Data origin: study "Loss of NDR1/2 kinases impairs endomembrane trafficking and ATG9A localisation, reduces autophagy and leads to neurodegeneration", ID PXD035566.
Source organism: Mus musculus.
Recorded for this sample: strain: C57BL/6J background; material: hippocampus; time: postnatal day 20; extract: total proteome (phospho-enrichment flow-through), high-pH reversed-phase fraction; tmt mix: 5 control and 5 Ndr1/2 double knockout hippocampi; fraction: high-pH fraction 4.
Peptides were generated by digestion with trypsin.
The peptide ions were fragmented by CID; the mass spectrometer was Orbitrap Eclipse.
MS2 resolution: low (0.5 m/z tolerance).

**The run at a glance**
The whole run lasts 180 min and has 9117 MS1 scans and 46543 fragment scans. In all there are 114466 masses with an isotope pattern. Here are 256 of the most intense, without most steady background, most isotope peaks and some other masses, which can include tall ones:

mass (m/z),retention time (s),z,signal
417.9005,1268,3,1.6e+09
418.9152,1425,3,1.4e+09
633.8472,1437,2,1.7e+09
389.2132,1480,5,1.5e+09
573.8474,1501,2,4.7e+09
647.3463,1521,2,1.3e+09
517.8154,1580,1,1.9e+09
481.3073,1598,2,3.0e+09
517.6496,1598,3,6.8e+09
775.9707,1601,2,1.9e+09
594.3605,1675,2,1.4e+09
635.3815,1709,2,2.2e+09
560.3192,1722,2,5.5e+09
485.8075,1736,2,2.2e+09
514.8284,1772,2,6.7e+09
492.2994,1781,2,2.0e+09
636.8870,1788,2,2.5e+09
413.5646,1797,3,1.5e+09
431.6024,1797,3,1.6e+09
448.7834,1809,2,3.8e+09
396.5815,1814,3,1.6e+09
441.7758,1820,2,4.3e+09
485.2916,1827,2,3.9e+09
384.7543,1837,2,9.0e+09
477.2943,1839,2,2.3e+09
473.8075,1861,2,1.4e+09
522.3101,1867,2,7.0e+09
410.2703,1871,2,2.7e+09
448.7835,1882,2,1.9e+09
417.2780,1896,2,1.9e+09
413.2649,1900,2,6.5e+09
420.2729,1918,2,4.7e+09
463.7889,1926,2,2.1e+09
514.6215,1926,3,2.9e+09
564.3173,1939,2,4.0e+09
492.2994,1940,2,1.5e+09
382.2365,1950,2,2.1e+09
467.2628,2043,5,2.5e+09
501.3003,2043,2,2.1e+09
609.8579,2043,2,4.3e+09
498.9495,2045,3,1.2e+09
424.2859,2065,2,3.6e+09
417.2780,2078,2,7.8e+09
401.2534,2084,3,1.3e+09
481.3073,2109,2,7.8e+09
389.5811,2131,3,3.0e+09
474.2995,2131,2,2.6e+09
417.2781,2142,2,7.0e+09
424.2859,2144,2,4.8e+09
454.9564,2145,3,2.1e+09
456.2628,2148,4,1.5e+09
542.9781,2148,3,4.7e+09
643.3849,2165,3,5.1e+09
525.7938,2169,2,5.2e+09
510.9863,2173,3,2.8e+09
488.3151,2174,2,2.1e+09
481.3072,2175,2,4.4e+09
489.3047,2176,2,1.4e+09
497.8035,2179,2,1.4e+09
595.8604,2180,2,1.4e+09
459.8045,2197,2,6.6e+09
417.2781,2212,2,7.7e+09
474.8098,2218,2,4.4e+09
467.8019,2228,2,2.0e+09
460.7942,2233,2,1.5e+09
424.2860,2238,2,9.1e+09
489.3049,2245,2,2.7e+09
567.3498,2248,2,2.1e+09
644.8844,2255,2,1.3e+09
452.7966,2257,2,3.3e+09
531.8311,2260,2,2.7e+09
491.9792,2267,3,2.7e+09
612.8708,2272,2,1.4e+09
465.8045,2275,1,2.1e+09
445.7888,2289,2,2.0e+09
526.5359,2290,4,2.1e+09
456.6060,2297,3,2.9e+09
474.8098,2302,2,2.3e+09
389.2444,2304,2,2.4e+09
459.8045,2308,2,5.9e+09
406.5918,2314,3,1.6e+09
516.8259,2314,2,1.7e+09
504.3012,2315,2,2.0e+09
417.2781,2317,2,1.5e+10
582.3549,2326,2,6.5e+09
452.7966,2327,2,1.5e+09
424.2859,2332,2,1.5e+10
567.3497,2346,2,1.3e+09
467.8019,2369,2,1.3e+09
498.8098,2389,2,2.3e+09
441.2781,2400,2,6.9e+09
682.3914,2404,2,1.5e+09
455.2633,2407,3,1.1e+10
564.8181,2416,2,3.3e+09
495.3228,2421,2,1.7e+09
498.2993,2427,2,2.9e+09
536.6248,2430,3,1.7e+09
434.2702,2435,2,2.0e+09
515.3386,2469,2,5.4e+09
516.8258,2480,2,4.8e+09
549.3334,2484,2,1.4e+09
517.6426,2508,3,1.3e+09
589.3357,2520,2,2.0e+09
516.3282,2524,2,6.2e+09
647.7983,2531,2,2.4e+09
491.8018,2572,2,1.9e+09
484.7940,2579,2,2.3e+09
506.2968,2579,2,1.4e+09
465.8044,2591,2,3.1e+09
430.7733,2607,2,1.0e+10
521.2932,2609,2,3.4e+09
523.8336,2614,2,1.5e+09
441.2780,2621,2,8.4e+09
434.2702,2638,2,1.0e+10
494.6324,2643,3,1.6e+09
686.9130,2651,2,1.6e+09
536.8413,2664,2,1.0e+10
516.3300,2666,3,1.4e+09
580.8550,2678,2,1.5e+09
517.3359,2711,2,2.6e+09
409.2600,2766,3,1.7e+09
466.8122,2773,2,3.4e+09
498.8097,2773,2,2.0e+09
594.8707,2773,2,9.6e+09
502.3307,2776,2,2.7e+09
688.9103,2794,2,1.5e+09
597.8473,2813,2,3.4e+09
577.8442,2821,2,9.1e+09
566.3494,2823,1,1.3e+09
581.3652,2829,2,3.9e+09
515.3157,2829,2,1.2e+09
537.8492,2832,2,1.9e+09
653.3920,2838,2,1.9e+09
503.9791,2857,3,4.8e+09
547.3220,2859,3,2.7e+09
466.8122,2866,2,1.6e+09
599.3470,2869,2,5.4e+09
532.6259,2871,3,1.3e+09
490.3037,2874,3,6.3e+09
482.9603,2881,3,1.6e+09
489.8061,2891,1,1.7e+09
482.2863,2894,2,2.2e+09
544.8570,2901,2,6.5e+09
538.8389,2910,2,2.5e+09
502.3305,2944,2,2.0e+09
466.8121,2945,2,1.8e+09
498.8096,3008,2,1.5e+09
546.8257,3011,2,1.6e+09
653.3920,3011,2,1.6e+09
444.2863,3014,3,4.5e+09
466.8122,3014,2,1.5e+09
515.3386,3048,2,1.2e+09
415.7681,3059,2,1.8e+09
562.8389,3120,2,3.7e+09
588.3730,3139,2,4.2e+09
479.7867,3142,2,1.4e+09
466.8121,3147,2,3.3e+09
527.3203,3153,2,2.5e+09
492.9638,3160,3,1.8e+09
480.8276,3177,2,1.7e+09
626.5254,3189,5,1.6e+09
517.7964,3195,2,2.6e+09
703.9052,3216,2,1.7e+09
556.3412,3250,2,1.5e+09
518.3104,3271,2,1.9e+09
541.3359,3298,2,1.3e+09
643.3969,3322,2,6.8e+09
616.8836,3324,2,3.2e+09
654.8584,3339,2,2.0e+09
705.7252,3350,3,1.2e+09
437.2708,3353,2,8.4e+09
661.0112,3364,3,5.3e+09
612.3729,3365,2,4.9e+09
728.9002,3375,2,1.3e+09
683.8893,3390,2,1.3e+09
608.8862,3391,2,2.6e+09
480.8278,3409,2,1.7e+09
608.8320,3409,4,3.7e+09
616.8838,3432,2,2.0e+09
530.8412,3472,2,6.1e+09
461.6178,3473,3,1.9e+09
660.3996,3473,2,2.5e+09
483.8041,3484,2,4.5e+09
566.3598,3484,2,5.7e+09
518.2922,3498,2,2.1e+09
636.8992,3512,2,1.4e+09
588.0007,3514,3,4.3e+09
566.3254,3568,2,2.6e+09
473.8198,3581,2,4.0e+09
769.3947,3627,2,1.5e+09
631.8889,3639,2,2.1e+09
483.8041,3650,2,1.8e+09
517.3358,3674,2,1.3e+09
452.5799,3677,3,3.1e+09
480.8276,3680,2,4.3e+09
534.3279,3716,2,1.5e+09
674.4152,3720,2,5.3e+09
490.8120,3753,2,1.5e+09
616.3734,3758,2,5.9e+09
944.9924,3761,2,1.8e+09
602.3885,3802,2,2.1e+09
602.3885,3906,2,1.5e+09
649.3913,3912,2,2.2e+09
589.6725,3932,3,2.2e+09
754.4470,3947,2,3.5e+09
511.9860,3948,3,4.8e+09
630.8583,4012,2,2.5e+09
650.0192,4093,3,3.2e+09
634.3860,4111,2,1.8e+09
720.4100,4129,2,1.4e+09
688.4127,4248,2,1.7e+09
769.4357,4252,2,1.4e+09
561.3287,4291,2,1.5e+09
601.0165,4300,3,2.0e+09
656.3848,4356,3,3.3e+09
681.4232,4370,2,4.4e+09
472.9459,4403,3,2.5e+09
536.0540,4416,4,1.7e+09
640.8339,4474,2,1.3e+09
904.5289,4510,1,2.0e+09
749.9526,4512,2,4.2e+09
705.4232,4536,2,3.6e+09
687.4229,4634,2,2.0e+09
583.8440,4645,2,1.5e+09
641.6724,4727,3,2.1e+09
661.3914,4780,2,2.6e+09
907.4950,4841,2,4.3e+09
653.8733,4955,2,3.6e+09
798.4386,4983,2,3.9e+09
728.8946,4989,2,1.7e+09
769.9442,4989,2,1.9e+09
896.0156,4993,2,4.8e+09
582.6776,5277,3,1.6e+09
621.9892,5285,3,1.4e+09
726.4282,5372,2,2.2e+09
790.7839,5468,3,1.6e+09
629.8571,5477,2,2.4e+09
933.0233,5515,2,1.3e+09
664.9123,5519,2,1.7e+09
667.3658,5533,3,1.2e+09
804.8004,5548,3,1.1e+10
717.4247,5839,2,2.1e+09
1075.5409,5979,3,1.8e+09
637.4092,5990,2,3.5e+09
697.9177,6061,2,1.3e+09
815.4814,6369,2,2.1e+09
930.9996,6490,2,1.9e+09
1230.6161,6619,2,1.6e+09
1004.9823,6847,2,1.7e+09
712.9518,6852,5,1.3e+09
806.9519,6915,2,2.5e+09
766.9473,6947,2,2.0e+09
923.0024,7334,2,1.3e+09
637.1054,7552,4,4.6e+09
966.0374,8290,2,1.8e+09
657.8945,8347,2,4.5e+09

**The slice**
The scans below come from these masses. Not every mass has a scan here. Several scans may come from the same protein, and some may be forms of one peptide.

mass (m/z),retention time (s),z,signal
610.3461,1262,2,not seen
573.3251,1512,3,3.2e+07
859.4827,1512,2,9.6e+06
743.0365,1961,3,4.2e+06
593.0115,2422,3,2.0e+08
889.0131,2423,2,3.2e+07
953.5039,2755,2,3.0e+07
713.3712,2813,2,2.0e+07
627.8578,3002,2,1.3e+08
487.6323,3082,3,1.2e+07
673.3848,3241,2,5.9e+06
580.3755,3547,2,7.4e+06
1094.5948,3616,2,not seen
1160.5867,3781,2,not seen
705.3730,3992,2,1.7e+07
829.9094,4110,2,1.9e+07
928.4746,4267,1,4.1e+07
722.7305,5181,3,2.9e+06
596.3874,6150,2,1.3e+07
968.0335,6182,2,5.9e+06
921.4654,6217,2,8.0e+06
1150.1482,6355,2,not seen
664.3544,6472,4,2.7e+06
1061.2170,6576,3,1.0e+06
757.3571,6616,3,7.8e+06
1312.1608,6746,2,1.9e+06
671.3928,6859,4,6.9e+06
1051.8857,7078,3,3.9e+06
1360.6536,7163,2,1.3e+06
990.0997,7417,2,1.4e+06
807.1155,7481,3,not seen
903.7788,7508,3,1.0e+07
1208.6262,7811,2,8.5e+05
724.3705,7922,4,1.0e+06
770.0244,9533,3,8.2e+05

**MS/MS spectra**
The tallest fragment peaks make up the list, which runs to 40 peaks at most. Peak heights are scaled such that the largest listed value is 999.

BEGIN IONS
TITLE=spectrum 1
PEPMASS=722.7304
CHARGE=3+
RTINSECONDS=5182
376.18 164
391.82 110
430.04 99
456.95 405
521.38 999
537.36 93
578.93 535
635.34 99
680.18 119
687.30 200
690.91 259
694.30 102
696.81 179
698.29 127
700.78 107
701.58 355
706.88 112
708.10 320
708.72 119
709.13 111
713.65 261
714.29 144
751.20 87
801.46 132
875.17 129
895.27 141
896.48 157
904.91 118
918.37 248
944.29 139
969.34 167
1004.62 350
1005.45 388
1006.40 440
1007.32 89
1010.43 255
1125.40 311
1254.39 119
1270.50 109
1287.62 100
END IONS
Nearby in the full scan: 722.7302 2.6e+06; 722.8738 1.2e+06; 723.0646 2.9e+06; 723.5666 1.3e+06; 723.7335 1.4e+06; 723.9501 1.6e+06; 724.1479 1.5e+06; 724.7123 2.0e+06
Best hit: [TMT6plex]-TSFSVGSDDELGPIRK[TMT6plex] [0.99]
Protein: Rho GTPase-activating protein 35 (Arhgap35, Q91YM2)
Fragment matches: 376.18: y1 | 456.95: y6^2 | 521.38: y7^2 | 537.36: a3 | 578.93: y8^2 | 680.18: y10^2 | 708.10: y11^2 | 751.20: b5 | 801.46: y13^2 | 875.17: y14^2 | 895.27: b7 | 918.37: y15^2 | 1010.43: b8 | 1125.40: b9 | 1254.39: b10

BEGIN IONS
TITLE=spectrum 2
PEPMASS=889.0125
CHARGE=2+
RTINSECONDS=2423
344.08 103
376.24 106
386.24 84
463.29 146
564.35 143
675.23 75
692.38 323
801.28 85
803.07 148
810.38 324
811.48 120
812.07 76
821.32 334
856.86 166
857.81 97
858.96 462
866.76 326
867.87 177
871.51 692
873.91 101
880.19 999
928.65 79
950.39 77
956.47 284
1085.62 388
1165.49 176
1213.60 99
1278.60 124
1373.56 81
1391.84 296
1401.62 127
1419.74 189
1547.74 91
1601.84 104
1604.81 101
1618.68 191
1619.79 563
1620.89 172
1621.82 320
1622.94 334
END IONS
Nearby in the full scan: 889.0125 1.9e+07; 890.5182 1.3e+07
Best hit: [TMT6plex]-RLLSQEEQTSK[TMT6plex] [0.99]
Protein: Ras/Rap GTPase-activating protein SynGAP (Syngap1, F6SEU4)
Fragment matches: 376.24: y1 | 386.24: b1 | 463.29: y2 | 564.35: y3 | 675.23: y4-NH3 | 692.38: y4 | 810.38: b5-NH3 | 811.48: b5-NH3 isotope | 821.32: y5 | 880.19: precursor-H2O^2 | 928.65: a6 | 950.39: y6 | 956.47: b6 | 1085.62: b7 | 1165.49: y8 | 1213.60: b8 | 1278.60: y9 | 1373.56: y10-H2O or a10 | 1391.84: y10 | 1401.62: b10

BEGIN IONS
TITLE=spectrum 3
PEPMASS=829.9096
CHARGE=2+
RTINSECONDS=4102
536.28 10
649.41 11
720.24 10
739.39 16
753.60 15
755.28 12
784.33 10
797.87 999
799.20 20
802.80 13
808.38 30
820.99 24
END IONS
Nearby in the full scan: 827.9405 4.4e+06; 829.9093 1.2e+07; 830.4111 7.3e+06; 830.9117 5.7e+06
Best hit: [TMT6plex]-M[Oxidation]C[Carbamidomethyl]C[Carbamidomethyl]ELALC[Carbamidomethyl]K[TMT6plex] [0.90]
Protein: Ras/Rap GTPase-activating protein SynGAP (Syngap1, F6SEU4)
Fragment matches: 808.38: b4-H2O | 820.99: precursor-H2O^2

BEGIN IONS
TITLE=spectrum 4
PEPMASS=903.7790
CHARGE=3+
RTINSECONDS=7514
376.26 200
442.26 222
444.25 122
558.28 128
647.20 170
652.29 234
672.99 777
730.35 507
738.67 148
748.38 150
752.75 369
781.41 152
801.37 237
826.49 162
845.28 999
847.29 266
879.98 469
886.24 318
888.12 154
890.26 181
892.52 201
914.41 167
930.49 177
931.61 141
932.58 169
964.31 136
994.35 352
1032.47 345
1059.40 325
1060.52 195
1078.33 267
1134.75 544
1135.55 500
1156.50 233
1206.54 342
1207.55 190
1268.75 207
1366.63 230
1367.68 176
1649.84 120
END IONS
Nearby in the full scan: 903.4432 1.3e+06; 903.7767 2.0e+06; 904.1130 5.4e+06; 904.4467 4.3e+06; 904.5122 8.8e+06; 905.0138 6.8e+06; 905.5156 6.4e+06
Best hit: [TMT6plex]-SASGDTVFWGEHFEFNNLPAVR [0.99]
Protein: Ras/Rap GTPase-activating protein SynGAP (Syngap1, F6SEU4)
Fragment matches: 442.26: y4 | 647.20: b5 | 652.29: y6-NH3 | 730.35: b6-H2O | 748.38: b6 | 752.75: b12^2 | 847.29: b7 | 890.26: b14^2 | 930.49: y8 | 964.31: b15^2 | 994.35: b8 | 1032.47: y17^2 | 1059.40: y9 | 1060.52: y9 isotope | 1078.33: b17^2 | 1134.75: b18^2 | 1206.54: y10 | 1207.55: y10 isotope | 1366.63: b11 | 1367.68: b11 isotope

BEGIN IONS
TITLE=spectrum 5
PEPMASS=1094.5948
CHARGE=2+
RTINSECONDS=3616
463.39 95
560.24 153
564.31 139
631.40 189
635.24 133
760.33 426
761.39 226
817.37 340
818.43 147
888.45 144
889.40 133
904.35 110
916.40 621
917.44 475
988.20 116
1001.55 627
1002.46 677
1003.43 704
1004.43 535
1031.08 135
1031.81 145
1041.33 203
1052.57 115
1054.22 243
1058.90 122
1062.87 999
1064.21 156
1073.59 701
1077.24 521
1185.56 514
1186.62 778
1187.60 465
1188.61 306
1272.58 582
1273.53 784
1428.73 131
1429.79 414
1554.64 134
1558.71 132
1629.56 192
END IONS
Best hit: [TMT6plex]-GSSVAEGVSPSPPTAATSK[TMT6plex] [0.99]
Protein: Microtubule cross-linking factor 3 (Mtcl3, Q6NZL0)
Fragment matches: 463.39: y2 | 560.24: b4 | 564.31: y3 | 631.40: b5 | 635.24: y4 | 760.33: b6 | 761.39: b6 isotope | 817.37: b7 | 818.43: b7 isotope | 888.45: a8 | 904.35: y7 | 916.40: b8 | 1001.55: y8 | 1003.43: b9 | 1004.43: b9 isotope | 1185.56: y10 | 1272.58: y11 | 1428.73: y13

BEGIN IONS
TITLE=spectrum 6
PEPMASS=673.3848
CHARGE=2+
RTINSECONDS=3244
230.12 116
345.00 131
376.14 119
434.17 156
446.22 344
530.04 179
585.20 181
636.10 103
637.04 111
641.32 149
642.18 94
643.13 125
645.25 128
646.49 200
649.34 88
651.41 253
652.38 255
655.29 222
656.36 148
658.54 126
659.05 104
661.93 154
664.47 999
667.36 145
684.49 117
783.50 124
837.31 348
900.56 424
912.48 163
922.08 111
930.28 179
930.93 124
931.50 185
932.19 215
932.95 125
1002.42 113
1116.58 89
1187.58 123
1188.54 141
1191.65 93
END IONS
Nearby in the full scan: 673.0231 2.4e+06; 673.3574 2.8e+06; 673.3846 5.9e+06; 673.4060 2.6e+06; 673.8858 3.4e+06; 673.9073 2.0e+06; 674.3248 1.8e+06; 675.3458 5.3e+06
Best hit: [TMT6plex]-NLQVVETSAR [0.99]
Protein: Rho GTPase-activating protein 35 (Arhgap35, Q91YM2)
Fragment matches: 434.17: y4 | 585.20: b3 | 645.25: y6-NH3 | 664.47: precursor-H2O^2 | 667.36: b4-NH3 | 684.49: b4 | 783.50: b5 | 912.48: b6 | 1002.42: y9

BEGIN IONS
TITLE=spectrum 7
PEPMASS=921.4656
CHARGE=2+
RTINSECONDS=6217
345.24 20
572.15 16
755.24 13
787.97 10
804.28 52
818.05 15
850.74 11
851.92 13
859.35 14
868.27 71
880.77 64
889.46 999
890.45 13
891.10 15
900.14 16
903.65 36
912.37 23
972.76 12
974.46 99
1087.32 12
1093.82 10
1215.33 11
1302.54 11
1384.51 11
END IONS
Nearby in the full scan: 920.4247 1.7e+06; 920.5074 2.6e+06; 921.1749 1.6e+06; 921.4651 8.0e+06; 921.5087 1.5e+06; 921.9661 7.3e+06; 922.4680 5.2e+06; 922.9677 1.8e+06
Best hit: [TMT6plex]-DLNSSIDLQSFM[Oxidation]AR [0.90]
Protein: Ras/Rap GTPase-activating protein SynGAP (Syngap1, F6SEU4)
Fragment matches: 345.24: b1 | 755.24: y6 | 859.35: b6 | 868.27: y7 | 912.37: precursor-H2O^2 | 974.46: b7 | 1302.54: b10

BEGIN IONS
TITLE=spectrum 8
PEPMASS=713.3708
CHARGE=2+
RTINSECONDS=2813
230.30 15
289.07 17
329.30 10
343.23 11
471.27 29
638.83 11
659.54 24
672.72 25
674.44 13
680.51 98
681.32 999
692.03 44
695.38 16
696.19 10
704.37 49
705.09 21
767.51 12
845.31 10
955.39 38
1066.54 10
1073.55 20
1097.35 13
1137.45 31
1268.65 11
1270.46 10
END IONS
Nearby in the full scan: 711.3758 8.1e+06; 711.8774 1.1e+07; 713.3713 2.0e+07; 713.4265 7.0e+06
Best hit: [TMT6plex]-VM[Oxidation]QLQYENR [0.90]
Protein: Microtubule cross-linking factor 3 (Mtcl3, Q6NZL0)
Fragment matches: 289.07: y2 | 704.37: precursor-H2O^2 | 1137.45: b7

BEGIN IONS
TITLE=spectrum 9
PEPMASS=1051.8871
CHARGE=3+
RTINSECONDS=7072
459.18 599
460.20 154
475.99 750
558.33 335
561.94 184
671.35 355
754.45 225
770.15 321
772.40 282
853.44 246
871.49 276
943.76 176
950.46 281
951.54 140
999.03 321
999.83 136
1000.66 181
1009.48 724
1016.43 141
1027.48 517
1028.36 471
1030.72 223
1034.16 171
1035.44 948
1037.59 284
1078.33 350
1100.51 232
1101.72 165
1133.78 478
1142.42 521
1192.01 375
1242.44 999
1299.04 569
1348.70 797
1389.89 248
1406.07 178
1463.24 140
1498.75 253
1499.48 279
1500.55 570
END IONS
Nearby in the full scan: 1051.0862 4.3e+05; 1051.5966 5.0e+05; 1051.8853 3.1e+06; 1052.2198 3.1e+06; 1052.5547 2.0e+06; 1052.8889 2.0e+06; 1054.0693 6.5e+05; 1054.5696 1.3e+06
Best hit: [TMT6plex]-NDVITVQTPAFAESVTEGDVRW[Trp->Kynurenin]EK[TMT6plex] [0.85]
Protein: Dihydrolipoyllysine-residue succinyltransferase component of 2-oxoglutarate dehydrogenase complex, mitochondrial (Dlst, Q9D2G2)
Fragment matches: 459.18: b2 | 460.20: b2 isotope | 475.99: y5^2 | 558.33: b3 | 561.94: y7^2 | 671.35: b4 | 754.45: b5-H2O | 770.15: y11^2 | 772.40: b5 | 853.44: b6-H2O | 871.49: b6 | 943.76: y14^2 | 950.46: y5 | 951.54: y5 isotope | 1016.43: b17^2 | 1027.48: y16^2 | 1078.33: y17^2 | 1100.51: b8 | 1142.42: y18^2 | 1192.01: y19^2 | 1242.44: y20^2 | 1299.04: y21^2 | 1348.70: y22^2 | 1389.89: b23^2 | 1406.07: y23^2

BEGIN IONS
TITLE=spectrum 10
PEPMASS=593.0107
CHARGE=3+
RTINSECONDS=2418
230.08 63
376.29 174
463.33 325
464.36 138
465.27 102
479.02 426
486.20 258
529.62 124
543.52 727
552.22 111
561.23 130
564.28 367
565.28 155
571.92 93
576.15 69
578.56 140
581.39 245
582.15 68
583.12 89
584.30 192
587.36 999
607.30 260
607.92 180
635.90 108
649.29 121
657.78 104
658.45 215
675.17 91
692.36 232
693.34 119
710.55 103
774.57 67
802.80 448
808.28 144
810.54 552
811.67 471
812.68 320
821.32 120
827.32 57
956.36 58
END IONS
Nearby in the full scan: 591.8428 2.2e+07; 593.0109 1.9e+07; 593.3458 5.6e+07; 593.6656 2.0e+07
Same neutral mass as scan 2, at another charge and at about the same time. Shared peaks include scan 2's b6, y1, y2, y3, y4 and y5.
Best hit: [TMT6plex]-RLLSQEEQTSK[TMT6plex] [0.99]
Protein: Ras/Rap GTPase-activating protein SynGAP (Syngap1, F6SEU4)
Fragment matches: 376.29: y1 | 463.33: y2 | 464.36: y2 isotope | 479.02: b6^2 | 543.52: b7^2 | 564.28: y3 | 565.28: y3 isotope | 583.12: y8^2 | 584.30: a3 | 587.36: precursor-H2O^3 | 607.30: b8^2 | 657.78: b9^2 | 692.36: y4 | 693.34: y4 isotope | 821.32: y5 | 827.32: b5 | 956.36: b6

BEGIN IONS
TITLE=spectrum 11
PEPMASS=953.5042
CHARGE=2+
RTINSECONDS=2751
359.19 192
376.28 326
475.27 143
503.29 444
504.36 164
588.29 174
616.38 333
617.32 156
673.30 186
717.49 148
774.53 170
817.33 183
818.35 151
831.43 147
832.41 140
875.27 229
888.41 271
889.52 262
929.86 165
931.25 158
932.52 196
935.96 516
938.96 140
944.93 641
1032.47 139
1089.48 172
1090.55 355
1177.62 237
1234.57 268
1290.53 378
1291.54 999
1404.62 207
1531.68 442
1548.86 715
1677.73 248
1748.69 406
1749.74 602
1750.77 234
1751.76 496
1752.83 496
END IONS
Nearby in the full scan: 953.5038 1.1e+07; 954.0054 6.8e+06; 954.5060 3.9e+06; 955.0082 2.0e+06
Best hit: [TMT6plex]-EGSIGGSGGSGGGGGGGLK[TMT6plex] [0.99]
Protein: Ras/Rap GTPase-activating protein SynGAP (Syngap1, F6SEU4)
Fragment matches: 359.19: b1 | 376.28: y1 | 475.27: a3 | 503.29: b3 | 504.36: b3 isotope | 588.29: a4 | 616.38: b4 | 673.30: b5 | 717.49: y6 | 774.53: y7 or y18^2 | 817.33: b7 | 831.43: y8 | 888.41: y9 | 944.93: precursor-H2O^2 | 1032.47: y11 | 1089.48: y12 | 1290.53: y15

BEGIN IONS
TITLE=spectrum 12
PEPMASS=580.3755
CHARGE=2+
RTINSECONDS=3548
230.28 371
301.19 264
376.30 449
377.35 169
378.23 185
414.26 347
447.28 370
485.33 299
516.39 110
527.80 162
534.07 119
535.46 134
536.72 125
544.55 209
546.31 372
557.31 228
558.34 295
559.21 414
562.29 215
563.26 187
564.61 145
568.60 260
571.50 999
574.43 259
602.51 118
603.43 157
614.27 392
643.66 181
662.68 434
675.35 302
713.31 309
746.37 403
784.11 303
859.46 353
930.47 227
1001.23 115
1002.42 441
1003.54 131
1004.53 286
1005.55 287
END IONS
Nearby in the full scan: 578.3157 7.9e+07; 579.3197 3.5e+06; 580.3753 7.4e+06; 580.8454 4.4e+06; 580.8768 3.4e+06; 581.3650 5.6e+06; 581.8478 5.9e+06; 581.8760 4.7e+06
Best hit: [TMT6plex]-ALAEVAK[TMT6plex] [0.50] or [TMT6plex]-AIAEVAK[TMT6plex] [0.50]
Protein: Inositol 1,4,5-trisphosphate-gated calcium channel ITPR2 (Itpr2, Q9Z329) (or a close relative)
Fragment matches, taking the likeliest candidate: 301.19: b1 | 376.30: y1 | 414.26: b2 | 447.28: y2 | 485.33: b3 | 546.31: y3 | 571.50: precursor-H2O^2 | 614.27: b4 | 675.35: y4 | 713.31: b5 | 746.37: y5 | 859.46: y6

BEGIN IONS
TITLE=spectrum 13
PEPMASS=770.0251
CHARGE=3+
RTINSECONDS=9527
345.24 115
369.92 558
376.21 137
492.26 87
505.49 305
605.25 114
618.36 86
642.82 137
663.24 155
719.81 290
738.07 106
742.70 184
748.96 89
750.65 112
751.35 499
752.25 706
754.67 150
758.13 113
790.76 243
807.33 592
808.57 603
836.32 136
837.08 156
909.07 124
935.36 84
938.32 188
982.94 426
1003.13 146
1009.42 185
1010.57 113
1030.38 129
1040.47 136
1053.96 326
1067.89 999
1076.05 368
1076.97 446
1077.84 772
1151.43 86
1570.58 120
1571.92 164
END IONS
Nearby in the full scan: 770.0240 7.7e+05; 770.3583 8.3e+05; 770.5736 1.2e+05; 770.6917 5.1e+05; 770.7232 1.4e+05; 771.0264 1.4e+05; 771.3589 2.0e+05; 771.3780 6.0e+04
Best hit: [TMT6plex]-DFLSDMAMSEVDRFMER [0.99]
Protein: Ras/Rap GTPase-activating protein SynGAP (Syngap1, F6SEU4)
Fragment matches: 345.24: b1 | 369.92: y5^2 | 492.26: b2 | 505.49: b7^2 | 605.25: b3 | 738.07: y5 | 751.35: y12^2 | 807.33: b5 | 808.57: y13^2 | 836.32: y6-NH3 | 909.07: y15^2 | 935.36: y7-NH3 | 938.32: b6 | 982.94: y16^2 | 1003.13: b15^2 | 1009.42: b7 | 1010.57: b7 isotope | 1067.89: b16^2 | 1151.43: y9-NH3 | 1570.58: b12

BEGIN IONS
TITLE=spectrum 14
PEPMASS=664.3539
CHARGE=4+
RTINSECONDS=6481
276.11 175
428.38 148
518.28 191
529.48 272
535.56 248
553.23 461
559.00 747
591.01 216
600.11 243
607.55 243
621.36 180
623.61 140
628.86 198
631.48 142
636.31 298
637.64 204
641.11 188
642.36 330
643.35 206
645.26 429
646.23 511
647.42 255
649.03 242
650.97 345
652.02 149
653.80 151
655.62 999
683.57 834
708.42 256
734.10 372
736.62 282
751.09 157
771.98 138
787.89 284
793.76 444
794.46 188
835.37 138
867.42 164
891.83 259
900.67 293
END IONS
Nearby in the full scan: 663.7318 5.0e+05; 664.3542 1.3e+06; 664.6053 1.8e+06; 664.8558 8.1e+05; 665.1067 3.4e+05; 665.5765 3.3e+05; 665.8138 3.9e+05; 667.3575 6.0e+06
Best hit: no peptide assigned

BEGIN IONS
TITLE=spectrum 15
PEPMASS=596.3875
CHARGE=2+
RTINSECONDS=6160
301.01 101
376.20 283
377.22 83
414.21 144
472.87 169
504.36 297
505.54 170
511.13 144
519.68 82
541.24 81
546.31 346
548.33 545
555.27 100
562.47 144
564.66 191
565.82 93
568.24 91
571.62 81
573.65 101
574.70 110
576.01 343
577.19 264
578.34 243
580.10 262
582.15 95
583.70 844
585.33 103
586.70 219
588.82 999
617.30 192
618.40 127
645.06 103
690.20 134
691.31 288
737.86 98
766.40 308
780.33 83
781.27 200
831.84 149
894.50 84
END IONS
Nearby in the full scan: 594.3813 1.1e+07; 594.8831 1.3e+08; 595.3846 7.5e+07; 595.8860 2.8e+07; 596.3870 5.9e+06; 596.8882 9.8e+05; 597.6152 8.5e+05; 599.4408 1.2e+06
Best hit: unknown

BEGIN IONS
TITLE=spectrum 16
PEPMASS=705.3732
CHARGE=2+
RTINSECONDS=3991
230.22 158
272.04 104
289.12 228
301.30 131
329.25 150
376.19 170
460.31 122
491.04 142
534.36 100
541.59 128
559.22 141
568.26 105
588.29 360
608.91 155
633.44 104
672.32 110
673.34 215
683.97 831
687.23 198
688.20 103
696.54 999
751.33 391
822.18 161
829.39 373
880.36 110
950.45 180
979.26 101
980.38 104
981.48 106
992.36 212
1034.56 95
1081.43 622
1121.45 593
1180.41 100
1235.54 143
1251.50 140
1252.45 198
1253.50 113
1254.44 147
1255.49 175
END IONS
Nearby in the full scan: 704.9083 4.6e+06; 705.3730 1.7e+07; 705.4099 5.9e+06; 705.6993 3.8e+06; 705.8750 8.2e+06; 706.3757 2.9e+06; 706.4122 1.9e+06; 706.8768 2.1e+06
Best hit: [TMT6plex]-VMQLQYENR [0.99]
Protein: Microtubule cross-linking factor 3 (Mtcl3, Q6NZL0)
Fragment matches: 272.04: y2-NH3 | 289.12: y2 | 301.30: a1 | 329.25: b1 | 460.31: b2 | 588.29: b3 | 673.34: a4 | 696.54: precursor-H2O^2 | 829.39: b5 | 950.45: y7 | 992.36: b6 | 1081.43: y8 | 1121.45: b7 | 1235.54: b8

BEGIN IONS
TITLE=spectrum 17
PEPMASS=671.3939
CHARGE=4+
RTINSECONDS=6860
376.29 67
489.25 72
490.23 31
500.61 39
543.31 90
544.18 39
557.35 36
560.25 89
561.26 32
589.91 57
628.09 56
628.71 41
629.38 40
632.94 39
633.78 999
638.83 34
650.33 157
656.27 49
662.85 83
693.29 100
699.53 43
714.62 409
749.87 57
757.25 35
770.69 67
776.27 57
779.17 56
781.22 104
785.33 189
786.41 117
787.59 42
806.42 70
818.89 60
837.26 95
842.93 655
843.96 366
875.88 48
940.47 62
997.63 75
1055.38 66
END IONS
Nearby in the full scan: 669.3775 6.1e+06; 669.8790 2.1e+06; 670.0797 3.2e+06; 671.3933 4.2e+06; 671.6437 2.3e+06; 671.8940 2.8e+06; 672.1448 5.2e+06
Best hit: [TMT6plex]-LAELEGRQEELLRENLALK[TMT6plex] [0.99]
Protein: Coiled-coil domain-containing protein 85B (Ccdc85b, Q6PDY0)
Fragment matches: 376.29: y1 | 489.25: y2 | 490.23: y2 isotope | 543.31: b3 | 544.18: b3 isotope | 560.25: y3 | 561.26: y3 isotope | 633.78: y14^3 | 650.33: y9^2 | 656.27: b4 | 693.29: b10^2 | 714.62: y10^2 | 779.17: y11^2 | 785.33: b5 | 786.41: b5 isotope | 842.93: y12^2

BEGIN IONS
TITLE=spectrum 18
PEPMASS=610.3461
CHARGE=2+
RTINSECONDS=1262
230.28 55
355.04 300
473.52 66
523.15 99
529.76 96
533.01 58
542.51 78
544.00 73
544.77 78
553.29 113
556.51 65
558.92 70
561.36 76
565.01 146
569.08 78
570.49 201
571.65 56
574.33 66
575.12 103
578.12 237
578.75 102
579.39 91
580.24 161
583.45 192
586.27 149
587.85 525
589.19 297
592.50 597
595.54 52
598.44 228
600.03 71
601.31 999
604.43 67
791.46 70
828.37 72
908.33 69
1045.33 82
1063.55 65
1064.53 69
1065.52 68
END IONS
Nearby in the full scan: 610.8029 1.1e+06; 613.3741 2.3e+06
Best hit: [TMT6plex]-GAALQTHHR [0.90]
Protein: Cyclin-dependent kinase-like 5 (Cdkl5, Q3UTQ8)
Fragment matches: 542.51: b4 | 601.31: precursor-H2O^2 | 791.46: y6 | 908.33: b7 | 1045.33: b8

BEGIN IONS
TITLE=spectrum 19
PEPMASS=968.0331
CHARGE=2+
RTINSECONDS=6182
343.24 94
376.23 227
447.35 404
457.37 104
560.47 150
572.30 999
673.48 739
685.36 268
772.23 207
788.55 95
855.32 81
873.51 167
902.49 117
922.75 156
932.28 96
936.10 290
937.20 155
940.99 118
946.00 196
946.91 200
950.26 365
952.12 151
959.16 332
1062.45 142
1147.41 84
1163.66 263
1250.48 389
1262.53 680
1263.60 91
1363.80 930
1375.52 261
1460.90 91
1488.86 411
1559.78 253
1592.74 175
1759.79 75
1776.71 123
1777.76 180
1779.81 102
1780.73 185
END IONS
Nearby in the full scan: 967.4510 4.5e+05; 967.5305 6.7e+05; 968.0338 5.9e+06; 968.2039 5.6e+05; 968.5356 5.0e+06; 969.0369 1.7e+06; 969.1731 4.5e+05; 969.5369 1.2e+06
Best hit: [TMT6plex]-LNDLSTC[Carbamidomethyl]NDLIAK[TMT6plex] [0.99]
Protein: Oxysterol-binding protein 2 (Osbp2, Q5QNQ6)
Fragment matches: 343.24: b1 | 376.23: y1 | 447.35: y2 | 457.37: b2 | 560.47: y3 | 572.30: b3 | 673.48: y4 | 685.36: b4 | 772.23: b5 | 788.55: y5 | 855.32: b6-H2O | 873.51: b6 | 902.49: y6 | 959.16: precursor-H2O^2 | 1062.45: y7 | 1147.41: b8 | 1163.66: y8 | 1250.48: y9 | 1262.53: b9 | 1263.60: b9 isotope | 1363.80: y10 | 1375.52: b10 | 1488.86: b11 | 1559.78: b12 | 1592.74: y12

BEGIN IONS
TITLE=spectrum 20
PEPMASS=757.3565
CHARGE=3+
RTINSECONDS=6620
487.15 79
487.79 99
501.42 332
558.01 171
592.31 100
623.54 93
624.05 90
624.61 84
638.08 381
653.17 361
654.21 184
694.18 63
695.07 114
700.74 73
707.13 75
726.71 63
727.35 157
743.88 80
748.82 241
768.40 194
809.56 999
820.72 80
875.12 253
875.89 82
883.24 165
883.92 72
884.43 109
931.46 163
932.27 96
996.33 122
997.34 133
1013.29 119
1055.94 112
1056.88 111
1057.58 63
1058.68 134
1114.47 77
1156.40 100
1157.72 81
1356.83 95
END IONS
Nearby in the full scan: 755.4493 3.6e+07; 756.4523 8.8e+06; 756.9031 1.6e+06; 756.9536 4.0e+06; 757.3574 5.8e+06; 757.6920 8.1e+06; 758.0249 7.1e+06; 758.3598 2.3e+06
Best hit: [TMT6plex]-RYYC[Carbamidomethyl]ELC[Carbamidomethyl]LDDMLYAR [0.99]
Protein: Ras/Rap GTPase-activating protein SynGAP (Syngap1, F6SEU4)
Fragment matches: 501.42: b5^2 | 638.08: b7^2 | 653.17: y5 | 654.21: y5 isotope | 809.56: b10^2 | 875.12: b11^2 | 883.24: y7 | 931.46: b12^2 | 996.33: y8 | 1013.29: b13^2 | 1114.47: b6 | 1156.40: y9

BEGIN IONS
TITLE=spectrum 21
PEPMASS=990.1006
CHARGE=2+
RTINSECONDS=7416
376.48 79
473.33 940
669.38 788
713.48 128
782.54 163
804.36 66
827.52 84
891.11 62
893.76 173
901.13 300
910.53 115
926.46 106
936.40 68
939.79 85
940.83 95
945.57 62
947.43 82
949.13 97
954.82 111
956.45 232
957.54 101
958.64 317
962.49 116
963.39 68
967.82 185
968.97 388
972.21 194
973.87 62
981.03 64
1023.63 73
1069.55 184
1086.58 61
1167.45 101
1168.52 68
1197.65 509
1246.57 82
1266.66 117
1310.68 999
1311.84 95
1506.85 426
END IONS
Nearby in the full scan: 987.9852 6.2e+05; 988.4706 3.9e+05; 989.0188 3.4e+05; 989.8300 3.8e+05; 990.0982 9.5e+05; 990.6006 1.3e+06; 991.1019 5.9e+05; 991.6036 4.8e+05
Best hit: [TMT6plex]-QILENELQIPVPK[TMT6plex] [0.99]
Protein: FAS-associated factor 1 (Faf1, P54731)
Fragment matches: 473.33: y2 | 669.38: y4 | 713.48: b4 | 782.54: y5 | 827.52: b5 | 910.53: y6 | 956.45: b6 | 957.54: b6 isotope | 981.03: precursor-H2O^2 | 1023.63: y7 | 1069.55: b7 | 1197.65: b8 | 1266.66: y9 | 1310.68: b9 | 1311.84: b9 isotope | 1506.85: b11

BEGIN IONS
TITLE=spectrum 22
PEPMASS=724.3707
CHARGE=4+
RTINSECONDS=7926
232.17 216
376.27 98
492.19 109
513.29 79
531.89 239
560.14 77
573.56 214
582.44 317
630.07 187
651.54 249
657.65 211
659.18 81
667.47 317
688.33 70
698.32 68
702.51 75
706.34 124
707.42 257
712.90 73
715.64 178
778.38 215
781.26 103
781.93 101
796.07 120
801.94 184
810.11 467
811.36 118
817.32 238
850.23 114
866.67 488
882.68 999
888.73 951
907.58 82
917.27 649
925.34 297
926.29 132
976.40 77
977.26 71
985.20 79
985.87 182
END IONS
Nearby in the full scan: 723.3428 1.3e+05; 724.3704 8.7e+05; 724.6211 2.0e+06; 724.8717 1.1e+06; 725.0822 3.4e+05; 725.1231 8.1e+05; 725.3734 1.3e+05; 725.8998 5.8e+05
Best hit: [TMT6plex]-FDSQAFHTIGVEFLNRDLEVDGR [0.99]
Protein: Ras-related protein Rab-9B (Rab9b, Q8BHH2)
Fragment matches: 232.17: y2 | 492.19: b2 | 531.89: b7^2 | 582.44: b8^2 | 657.65: y17^3 | 667.47: y11^2 or b10^2 | 688.33: y6 | 698.32: b16^3 | 707.42: b4 | 778.38: b5 | 781.26: b12^2 or y13^2 | 810.11: y14^2 | 817.32: b19^3 | 850.23: b20^3 | 866.67: y15^2 | 888.73: b21^3 | 907.58: b22^3 or b6-H2O | 917.27: y16^2 | 925.34: b6 | 926.29: b6 isotope | 976.40: y17-H2O^2 | 985.87: y17^2

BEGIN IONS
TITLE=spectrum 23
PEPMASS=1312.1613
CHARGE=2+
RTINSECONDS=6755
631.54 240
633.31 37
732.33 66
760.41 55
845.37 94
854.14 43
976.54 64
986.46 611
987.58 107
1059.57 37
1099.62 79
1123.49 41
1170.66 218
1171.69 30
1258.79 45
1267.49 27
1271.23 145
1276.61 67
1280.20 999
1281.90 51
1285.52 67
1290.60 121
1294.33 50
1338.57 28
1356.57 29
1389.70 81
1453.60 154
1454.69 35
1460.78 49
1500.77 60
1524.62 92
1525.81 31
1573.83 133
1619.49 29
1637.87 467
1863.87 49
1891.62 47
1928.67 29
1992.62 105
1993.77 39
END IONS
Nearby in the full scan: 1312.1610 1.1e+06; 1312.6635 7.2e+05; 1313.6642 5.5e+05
Best hit: [TMT6plex]-NGMTVLMM[Oxidation]GSADALPEEPSAK[TMT6plex] [0.95] or [TMT6plex]-NGMTVLM[Oxidation]MGSADALPEEPSAK[TMT6plex] [0.05]
Protein: Ubiquitin carboxyl-terminal hydrolase 14 (Usp14, Q9JMA1)
Fragment matches, taking the likeliest candidate: 631.54: y4 | 633.31: b4 | 732.33: b5 | 760.41: y5 | 845.37: b6 | 976.54: b7 | 986.46: y7 | 987.58: y7 isotope | 1099.62: y8 | 1123.49: b8 | 1170.66: y9 | 1171.69: y9 isotope | 1267.49: b10 | 1285.52: y10 | 1338.57: b11 | 1356.57: y11 | 1453.60: b12 | 1454.69: b12 isotope | 1500.77: y13 | 1524.62: b13 | 1525.81: b13 isotope | 1637.87: b14 | 1863.87: b16

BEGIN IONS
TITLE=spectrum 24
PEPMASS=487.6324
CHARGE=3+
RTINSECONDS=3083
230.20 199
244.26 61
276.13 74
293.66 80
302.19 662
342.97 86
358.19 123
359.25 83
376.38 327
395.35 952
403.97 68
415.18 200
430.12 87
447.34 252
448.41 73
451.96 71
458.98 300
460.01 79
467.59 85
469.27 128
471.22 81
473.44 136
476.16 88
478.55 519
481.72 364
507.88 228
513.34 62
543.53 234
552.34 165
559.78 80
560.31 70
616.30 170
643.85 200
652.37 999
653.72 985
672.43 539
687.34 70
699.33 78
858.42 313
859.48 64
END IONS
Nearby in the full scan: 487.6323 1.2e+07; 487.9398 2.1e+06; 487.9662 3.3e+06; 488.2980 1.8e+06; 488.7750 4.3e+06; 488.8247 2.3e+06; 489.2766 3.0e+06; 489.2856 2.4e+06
Best hit: [TMT6plex]-LSLEADRAK[TMT6plex] [0.99]
Protein: FAS-associated factor 1 (Faf1, P54731)
Fragment matches: 302.19: y3^2 | 358.19: y1-H2O | 376.38: y1 | 395.35: y5^2 | 430.12: b2 or b6^2 | 447.34: y2 | 448.41: y2 isotope | 481.72: precursor-H2O^3 | 543.53: b8^2 or b3 | 559.78: y8^2 | 672.43: b4 | 858.42: b6 | 859.48: b6 isotope

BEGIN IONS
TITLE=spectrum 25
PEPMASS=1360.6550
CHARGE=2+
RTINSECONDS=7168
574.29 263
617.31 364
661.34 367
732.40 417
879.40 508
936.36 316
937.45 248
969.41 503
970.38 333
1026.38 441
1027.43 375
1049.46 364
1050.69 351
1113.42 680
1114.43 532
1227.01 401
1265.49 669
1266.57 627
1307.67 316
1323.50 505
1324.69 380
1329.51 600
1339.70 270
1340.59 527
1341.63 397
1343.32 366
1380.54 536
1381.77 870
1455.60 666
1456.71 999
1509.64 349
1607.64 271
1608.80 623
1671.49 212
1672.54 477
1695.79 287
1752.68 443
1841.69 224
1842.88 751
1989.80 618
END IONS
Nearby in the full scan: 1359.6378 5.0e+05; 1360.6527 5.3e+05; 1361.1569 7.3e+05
Best hit: [TMT6plex]-NVMSAFGLTDDQVSGPPSAPTEDR [0.99]
Protein: TFG protein (Tfg, Q9Z1A1)
Fragment matches: 574.29: b3 | 617.31: y5 | 661.34: b4 | 732.40: b5 | 879.40: b6 | 936.36: b7 | 969.41: y9 | 970.38: y9 isotope | 1026.38: y10 | 1049.46: b8 | 1113.42: y11 | 1114.43: y11 isotope | 1265.49: b10 | 1266.57: b10 isotope | 1340.59: y13 | 1341.63: y13 isotope | 1380.54: b11 | 1455.60: y14 | 1607.64: b13 | 1841.69: y18

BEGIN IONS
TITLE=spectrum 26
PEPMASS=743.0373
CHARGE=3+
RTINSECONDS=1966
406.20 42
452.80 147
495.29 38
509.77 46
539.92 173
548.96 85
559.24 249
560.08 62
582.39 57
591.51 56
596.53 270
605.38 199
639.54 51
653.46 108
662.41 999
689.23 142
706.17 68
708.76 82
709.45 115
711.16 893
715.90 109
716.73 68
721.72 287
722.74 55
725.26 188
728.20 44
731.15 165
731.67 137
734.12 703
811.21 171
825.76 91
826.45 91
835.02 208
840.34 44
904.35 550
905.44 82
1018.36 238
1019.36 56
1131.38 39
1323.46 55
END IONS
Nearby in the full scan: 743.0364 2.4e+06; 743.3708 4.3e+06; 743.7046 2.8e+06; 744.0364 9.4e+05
Best hit: [TMT6plex]-QHSQTPSTLNPTM[Oxidation]PASER [0.99]
Protein: Ras/Rap GTPase-activating protein SynGAP (Syngap1, F6SEU4)
Fragment matches: 406.20: b5^2 | 452.80: y8^2 | 495.29: b2 | 509.77: y9^2 | 548.96: b8^2 | 559.24: y5 | 560.08: y5 isotope | 582.39: b3 | 596.53: b9-H2O^2 | 605.38: b9^2 | 653.46: b10-H2O^2 | 662.41: b10^2 | 689.23: y6-NH3 | 706.17: y6 | 708.76: y13^2 | 711.16: b11^2 | 811.21: b5 | 825.76: b13-H2O^2 | 835.02: b13^2 | 904.35: y8 | 905.44: y8 isotope | 1018.36: y9 | 1019.36: y9 isotope | 1131.38: y10 | 1323.46: b10

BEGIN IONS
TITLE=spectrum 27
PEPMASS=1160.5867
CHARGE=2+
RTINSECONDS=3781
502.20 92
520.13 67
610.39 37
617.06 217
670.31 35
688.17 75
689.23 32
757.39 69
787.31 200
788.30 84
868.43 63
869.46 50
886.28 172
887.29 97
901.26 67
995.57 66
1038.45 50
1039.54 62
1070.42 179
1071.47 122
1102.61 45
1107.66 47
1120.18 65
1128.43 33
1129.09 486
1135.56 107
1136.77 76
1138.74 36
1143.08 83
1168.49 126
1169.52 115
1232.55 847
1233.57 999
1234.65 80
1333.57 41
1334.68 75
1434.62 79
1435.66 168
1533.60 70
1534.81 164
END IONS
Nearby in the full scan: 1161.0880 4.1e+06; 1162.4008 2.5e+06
Best hit: [Acetyl]-SSDTSPAVVTTPPPPSM[Oxidation]PHK[TMT6plex] [0.99]
Protein: Gamma-adducin (Add3, Q9QYB5)
Fragment matches: 502.20: b5-H2O | 520.13: b5 | 610.39: y3 | 617.06: b6 | 670.31: b7-H2O | 688.17: b7 | 689.23: b7 isotope | 757.39: y4 | 787.31: b8 | 788.30: b8 isotope | 868.43: b9-H2O | 886.28: b9 | 887.29: b9 isotope | 1038.45: y7 | 1070.42: b11-H2O | 1071.47: b11-H2O isotope | 1135.56: y8 | 1232.55: y9 | 1333.57: y10 | 1434.62: y11 | 1533.60: y12

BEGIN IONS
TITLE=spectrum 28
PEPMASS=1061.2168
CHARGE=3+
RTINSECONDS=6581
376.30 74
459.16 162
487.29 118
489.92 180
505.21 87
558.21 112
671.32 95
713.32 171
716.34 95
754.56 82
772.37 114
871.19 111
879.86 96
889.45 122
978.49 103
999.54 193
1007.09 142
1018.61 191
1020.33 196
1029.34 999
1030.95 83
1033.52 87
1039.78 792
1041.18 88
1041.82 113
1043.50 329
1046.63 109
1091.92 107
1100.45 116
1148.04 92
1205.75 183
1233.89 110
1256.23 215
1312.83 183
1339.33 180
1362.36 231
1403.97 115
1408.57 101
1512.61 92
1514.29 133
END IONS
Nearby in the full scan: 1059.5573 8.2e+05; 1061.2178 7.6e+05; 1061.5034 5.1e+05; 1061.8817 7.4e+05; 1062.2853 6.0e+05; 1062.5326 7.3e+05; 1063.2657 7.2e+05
Best hit: [TMT6plex]-NDVITVQTPAFAESVTEGDVRW[Dioxidation]EK[TMT6plex] [0.40]
Protein: Dihydrolipoyllysine-residue succinyltransferase component of 2-oxoglutarate dehydrogenase complex, mitochondrial (Dlst, Q9D2G2), if the peptide is right
Fragment matches: 376.30: y1 | 459.16: b2 | 487.29: y2-H2O | 489.92: y5^2 | 505.21: y2 | 558.21: b3 | 671.32: b4 | 772.37: b5 | 978.49: y5 | 999.54: b7 | 1041.82: y16^2 | 1091.92: y17^2 | 1100.45: b8 | 1205.75: y19^2 | 1256.23: y20^2 | 1312.83: y21^2 | 1339.33: b22^2 | 1362.36: y22^2 | 1403.97: b23^2

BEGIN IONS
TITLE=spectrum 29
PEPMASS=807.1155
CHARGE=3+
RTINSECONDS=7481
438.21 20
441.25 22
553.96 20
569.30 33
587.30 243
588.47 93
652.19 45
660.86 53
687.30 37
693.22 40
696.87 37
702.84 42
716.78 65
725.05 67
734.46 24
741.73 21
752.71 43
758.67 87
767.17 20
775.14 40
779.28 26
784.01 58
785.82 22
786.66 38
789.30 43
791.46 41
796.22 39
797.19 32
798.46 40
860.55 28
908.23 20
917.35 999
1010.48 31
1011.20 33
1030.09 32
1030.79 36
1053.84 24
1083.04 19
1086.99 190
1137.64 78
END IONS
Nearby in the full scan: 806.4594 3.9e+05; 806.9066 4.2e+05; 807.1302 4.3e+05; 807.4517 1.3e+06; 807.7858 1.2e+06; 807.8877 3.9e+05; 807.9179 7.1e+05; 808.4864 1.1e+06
Best hit: [TMT6plex]-EGIIHTLIVDNREIPELTQ [0.99]
Protein: Fas apoptotic inhibitory molecule 1 (Faim, Q9WUD8)
Fragment matches: 569.30: y5-H2O | 587.30: y5 | 588.47: y5 isotope | 660.86: b10^2 | 758.67: b18^3 | 860.55: b13^2 | 917.35: b14^2 | 1030.09: b16^2 | 1086.99: b17^2

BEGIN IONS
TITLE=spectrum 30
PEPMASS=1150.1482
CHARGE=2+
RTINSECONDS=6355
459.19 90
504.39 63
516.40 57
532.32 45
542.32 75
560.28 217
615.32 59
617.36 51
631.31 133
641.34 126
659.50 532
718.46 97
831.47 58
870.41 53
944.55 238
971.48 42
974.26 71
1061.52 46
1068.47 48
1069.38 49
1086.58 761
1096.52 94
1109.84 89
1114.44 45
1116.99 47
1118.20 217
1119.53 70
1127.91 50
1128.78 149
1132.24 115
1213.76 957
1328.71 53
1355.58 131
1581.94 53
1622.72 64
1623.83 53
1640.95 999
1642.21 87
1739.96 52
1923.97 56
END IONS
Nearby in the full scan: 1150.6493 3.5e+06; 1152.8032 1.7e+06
Best hit: [TMT6plex]-TQTVPNTDGPDLLTLQK[TMT6plex] [0.98]
Protein: Cyclin-dependent kinase-like 5 (Cdkl5, Q3UTQ8)
Fragment matches: 459.19: b2 | 504.39: y2 | 532.32: a3 | 542.32: b3-H2O | 560.28: b3 | 617.36: y3 | 631.31: a4 | 641.34: b4-H2O | 659.50: b4 | 718.46: y4 | 831.47: y5 | 870.41: b6 | 944.55: y6 | 971.48: b7 | 1068.47: b8-H2O | 1069.38: b8-NH3 | 1086.58: b8 | 1213.76: y9 | 1328.71: y10 | 1355.58: b11 | 1581.94: b13 | 1622.72: y13-H2O | 1640.95: y13 | 1739.96: y14 | 1923.97: b16

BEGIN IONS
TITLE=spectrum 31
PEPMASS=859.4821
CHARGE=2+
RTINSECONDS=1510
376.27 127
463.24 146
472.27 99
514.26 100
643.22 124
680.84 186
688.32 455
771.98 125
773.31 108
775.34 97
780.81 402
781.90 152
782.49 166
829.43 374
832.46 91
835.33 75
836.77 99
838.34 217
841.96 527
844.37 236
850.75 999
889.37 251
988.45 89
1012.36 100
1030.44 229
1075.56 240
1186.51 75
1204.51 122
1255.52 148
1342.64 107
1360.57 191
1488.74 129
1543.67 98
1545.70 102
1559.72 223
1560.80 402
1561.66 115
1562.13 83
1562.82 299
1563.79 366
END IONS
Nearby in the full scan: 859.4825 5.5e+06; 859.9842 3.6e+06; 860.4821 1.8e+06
Best hit: [TMT6plex]-QRESVGGSPQSK[TMT6plex] [0.99]
Protein: Dematin (Dmtn, Q9WV69)
Fragment matches: 376.27: y1 | 463.24: y2 | 472.27: b7^2 | 514.26: b2 | 643.22: b3 | 680.84: y11^2 | 688.32: y4 | 775.34: y5 | 829.43: b5 | 832.46: y6 | 850.75: precursor-H2O^2 | 889.37: y7 | 988.45: y8 | 1012.36: b8-H2O | 1030.44: b8 | 1075.56: y9 | 1186.51: y10-H2O | 1204.51: y10 | 1255.52: b10 | 1342.64: b11 | 1360.57: y11

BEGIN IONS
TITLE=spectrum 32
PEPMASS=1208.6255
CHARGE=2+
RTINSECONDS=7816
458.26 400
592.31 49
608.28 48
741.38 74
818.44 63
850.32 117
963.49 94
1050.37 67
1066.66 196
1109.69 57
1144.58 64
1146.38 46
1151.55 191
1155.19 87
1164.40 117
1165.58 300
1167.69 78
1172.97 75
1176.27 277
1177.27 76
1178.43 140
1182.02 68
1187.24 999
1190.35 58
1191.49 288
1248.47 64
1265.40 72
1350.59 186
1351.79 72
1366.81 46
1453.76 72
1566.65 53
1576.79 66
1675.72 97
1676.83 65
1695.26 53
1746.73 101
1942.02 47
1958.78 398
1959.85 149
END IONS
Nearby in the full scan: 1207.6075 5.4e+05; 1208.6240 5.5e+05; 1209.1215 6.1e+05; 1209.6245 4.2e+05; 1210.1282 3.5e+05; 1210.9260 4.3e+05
Best hit: [TMT6plex]-ASGYLELSNWPEVAPDPSVR [0.99]
Protein: AP-3 complex subunit beta-1 (Ap3b1, Q9Z1T1)
Fragment matches: 458.26: y4 | 608.28: b4 | 741.38: y7 | 850.32: b6 | 963.49: b7 | 1050.37: b8 | 1066.66: y10 | 1146.38: b9-H2O | 1164.40: b9 | 1350.59: b10 | 1351.79: b10 isotope | 1366.81: y12 | 1453.76: y13 | 1566.65: y14 | 1576.79: b12 | 1675.72: b13 | 1676.83: b13 isotope | 1746.73: b14 | 1942.02: b16-NH3 | 1958.78: b16 | 1959.85: b16 isotope

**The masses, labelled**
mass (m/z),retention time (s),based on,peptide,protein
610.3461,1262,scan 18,[TMT6plex]-GAALQTHHR,Cdkl5
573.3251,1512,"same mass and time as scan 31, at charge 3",[TMT6plex]-QRESVGGSPQSK[TMT6plex],Dmtn
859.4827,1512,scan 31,[TMT6plex]-QRESVGGSPQSK[TMT6plex],Dmtn
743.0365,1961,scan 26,[TMT6plex]-QHSQTPSTLNPTM[Oxidation]PASER,Syngap1
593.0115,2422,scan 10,[TMT6plex]-RLLSQEEQTSK[TMT6plex],Syngap1
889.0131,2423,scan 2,[TMT6plex]-RLLSQEEQTSK[TMT6plex],Syngap1
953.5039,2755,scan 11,[TMT6plex]-EGSIGGSGGSGGGGGGGLK[TMT6plex],Syngap1
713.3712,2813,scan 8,[TMT6plex]-VM[Oxidation]QLQYENR,Mtcl3
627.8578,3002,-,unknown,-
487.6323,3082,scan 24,[TMT6plex]-LSLEADRAK[TMT6plex],Faf1
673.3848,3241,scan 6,[TMT6plex]-NLQVVETSAR,Arhgap35
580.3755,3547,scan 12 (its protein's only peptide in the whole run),[TMT6plex]-ALAEVAK[TMT6plex] (I or L uncertain),Itpr2 (or a close relative) (rests on one peptide)
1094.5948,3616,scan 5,[TMT6plex]-GSSVAEGVSPSPPTAATSK[TMT6plex],Mtcl3
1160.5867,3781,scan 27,[Acetyl]-SSDTSPAVVTTPPPPSM[Oxidation]PHK[TMT6plex],Add3
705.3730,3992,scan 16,[TMT6plex]-VMQLQYENR,Mtcl3
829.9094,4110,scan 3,[TMT6plex]-M[Oxidation]C[Carbamidomethyl]C[Carbamidomethyl]ELALC[Carbamidomethyl]K[TMT6plex],Syngap1
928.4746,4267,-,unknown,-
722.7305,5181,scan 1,[TMT6plex]-TSFSVGSDDELGPIRK[TMT6plex],Arhgap35
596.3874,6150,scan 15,unknown,-
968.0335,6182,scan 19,[TMT6plex]-LNDLSTC[Carbamidomethyl]NDLIAK[TMT6plex],Osbp2
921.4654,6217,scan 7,[TMT6plex]-DLNSSIDLQSFM[Oxidation]AR,Syngap1
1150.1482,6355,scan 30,[TMT6plex]-TQTVPNTDGPDLLTLQK[TMT6plex],Cdkl5
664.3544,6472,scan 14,unknown,-
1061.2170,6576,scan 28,[TMT6plex]-NDVITVQTPAFAESVTEGDVRW[Dioxidation]EK[TMT6plex] (only a guess),"Dlst, if the peptide is right"
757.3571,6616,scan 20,[TMT6plex]-RYYC[Carbamidomethyl]ELC[Carbamidomethyl]LDDMLYAR,Syngap1
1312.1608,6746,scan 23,[TMT6plex]-NGMTVLMM[Oxidation]GSADALPEEPSAK[TMT6plex] (site uncertain),Usp14
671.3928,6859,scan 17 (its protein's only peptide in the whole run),[TMT6plex]-LAELEGRQEELLRENLALK[TMT6plex],Ccdc85b (rests on one peptide)
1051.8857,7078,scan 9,[TMT6plex]-NDVITVQTPAFAESVTEGDVRW[Trp->Kynurenin]EK[TMT6plex],Dlst
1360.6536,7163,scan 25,[TMT6plex]-NVMSAFGLTDDQVSGPPSAPTEDR,Tfg
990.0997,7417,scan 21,[TMT6plex]-QILENELQIPVPK[TMT6plex],Faf1
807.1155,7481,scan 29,[TMT6plex]-EGIIHTLIVDNREIPELTQ,Faim
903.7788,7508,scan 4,[TMT6plex]-SASGDTVFWGEHFEFNNLPAVR,Syngap1
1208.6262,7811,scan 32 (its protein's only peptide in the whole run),[TMT6plex]-ASGYLELSNWPEVAPDPSVR,Ap3b1 (rests on one peptide)
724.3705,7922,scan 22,[TMT6plex]-FDSQAFHTIGVEFLNRDLEVDGR,Rab9b
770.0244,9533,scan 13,[TMT6plex]-DFLSDMAMSEVDRFMER,Syngap1

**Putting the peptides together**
- Scans 1 and 6: 2 peptides of Rho GTPase-activating protein 35 (Arhgap35, Q91YM2). These scans cover residues 222-231 and 1173-1188 of its 1499 residues.
- Scans 2, 3, 4, 7, 10, 11, 13, 20 and 26: 8 peptides of Ras/Rap GTPase-activating protein SynGAP (Syngap1, F6SEU4). These scans cover residues 279-293, 300-321, 463-479, 545-553, 762-775, 1109-1127, 1133-1150 and 1219-1229 of its 1340 residues.
- Scans 5, 8 and 16: 2 peptides of Microtubule cross-linking factor 3 (Mtcl3, Q6NZL0). These scans cover residues 206-224 and 717-725 of its 945 residues.
- Scans 18 and 30: 2 peptides of Cyclin-dependent kinase-like 5 (Cdkl5, Q3UTQ8). These scans cover residues 332-340 and 790-806 of its 938 residues.
- Scans 21 and 24: 2 peptides of FAS-associated factor 1 (Faf1, P54731). These scans cover residues 126-138 and 516-524 of its 649 residues.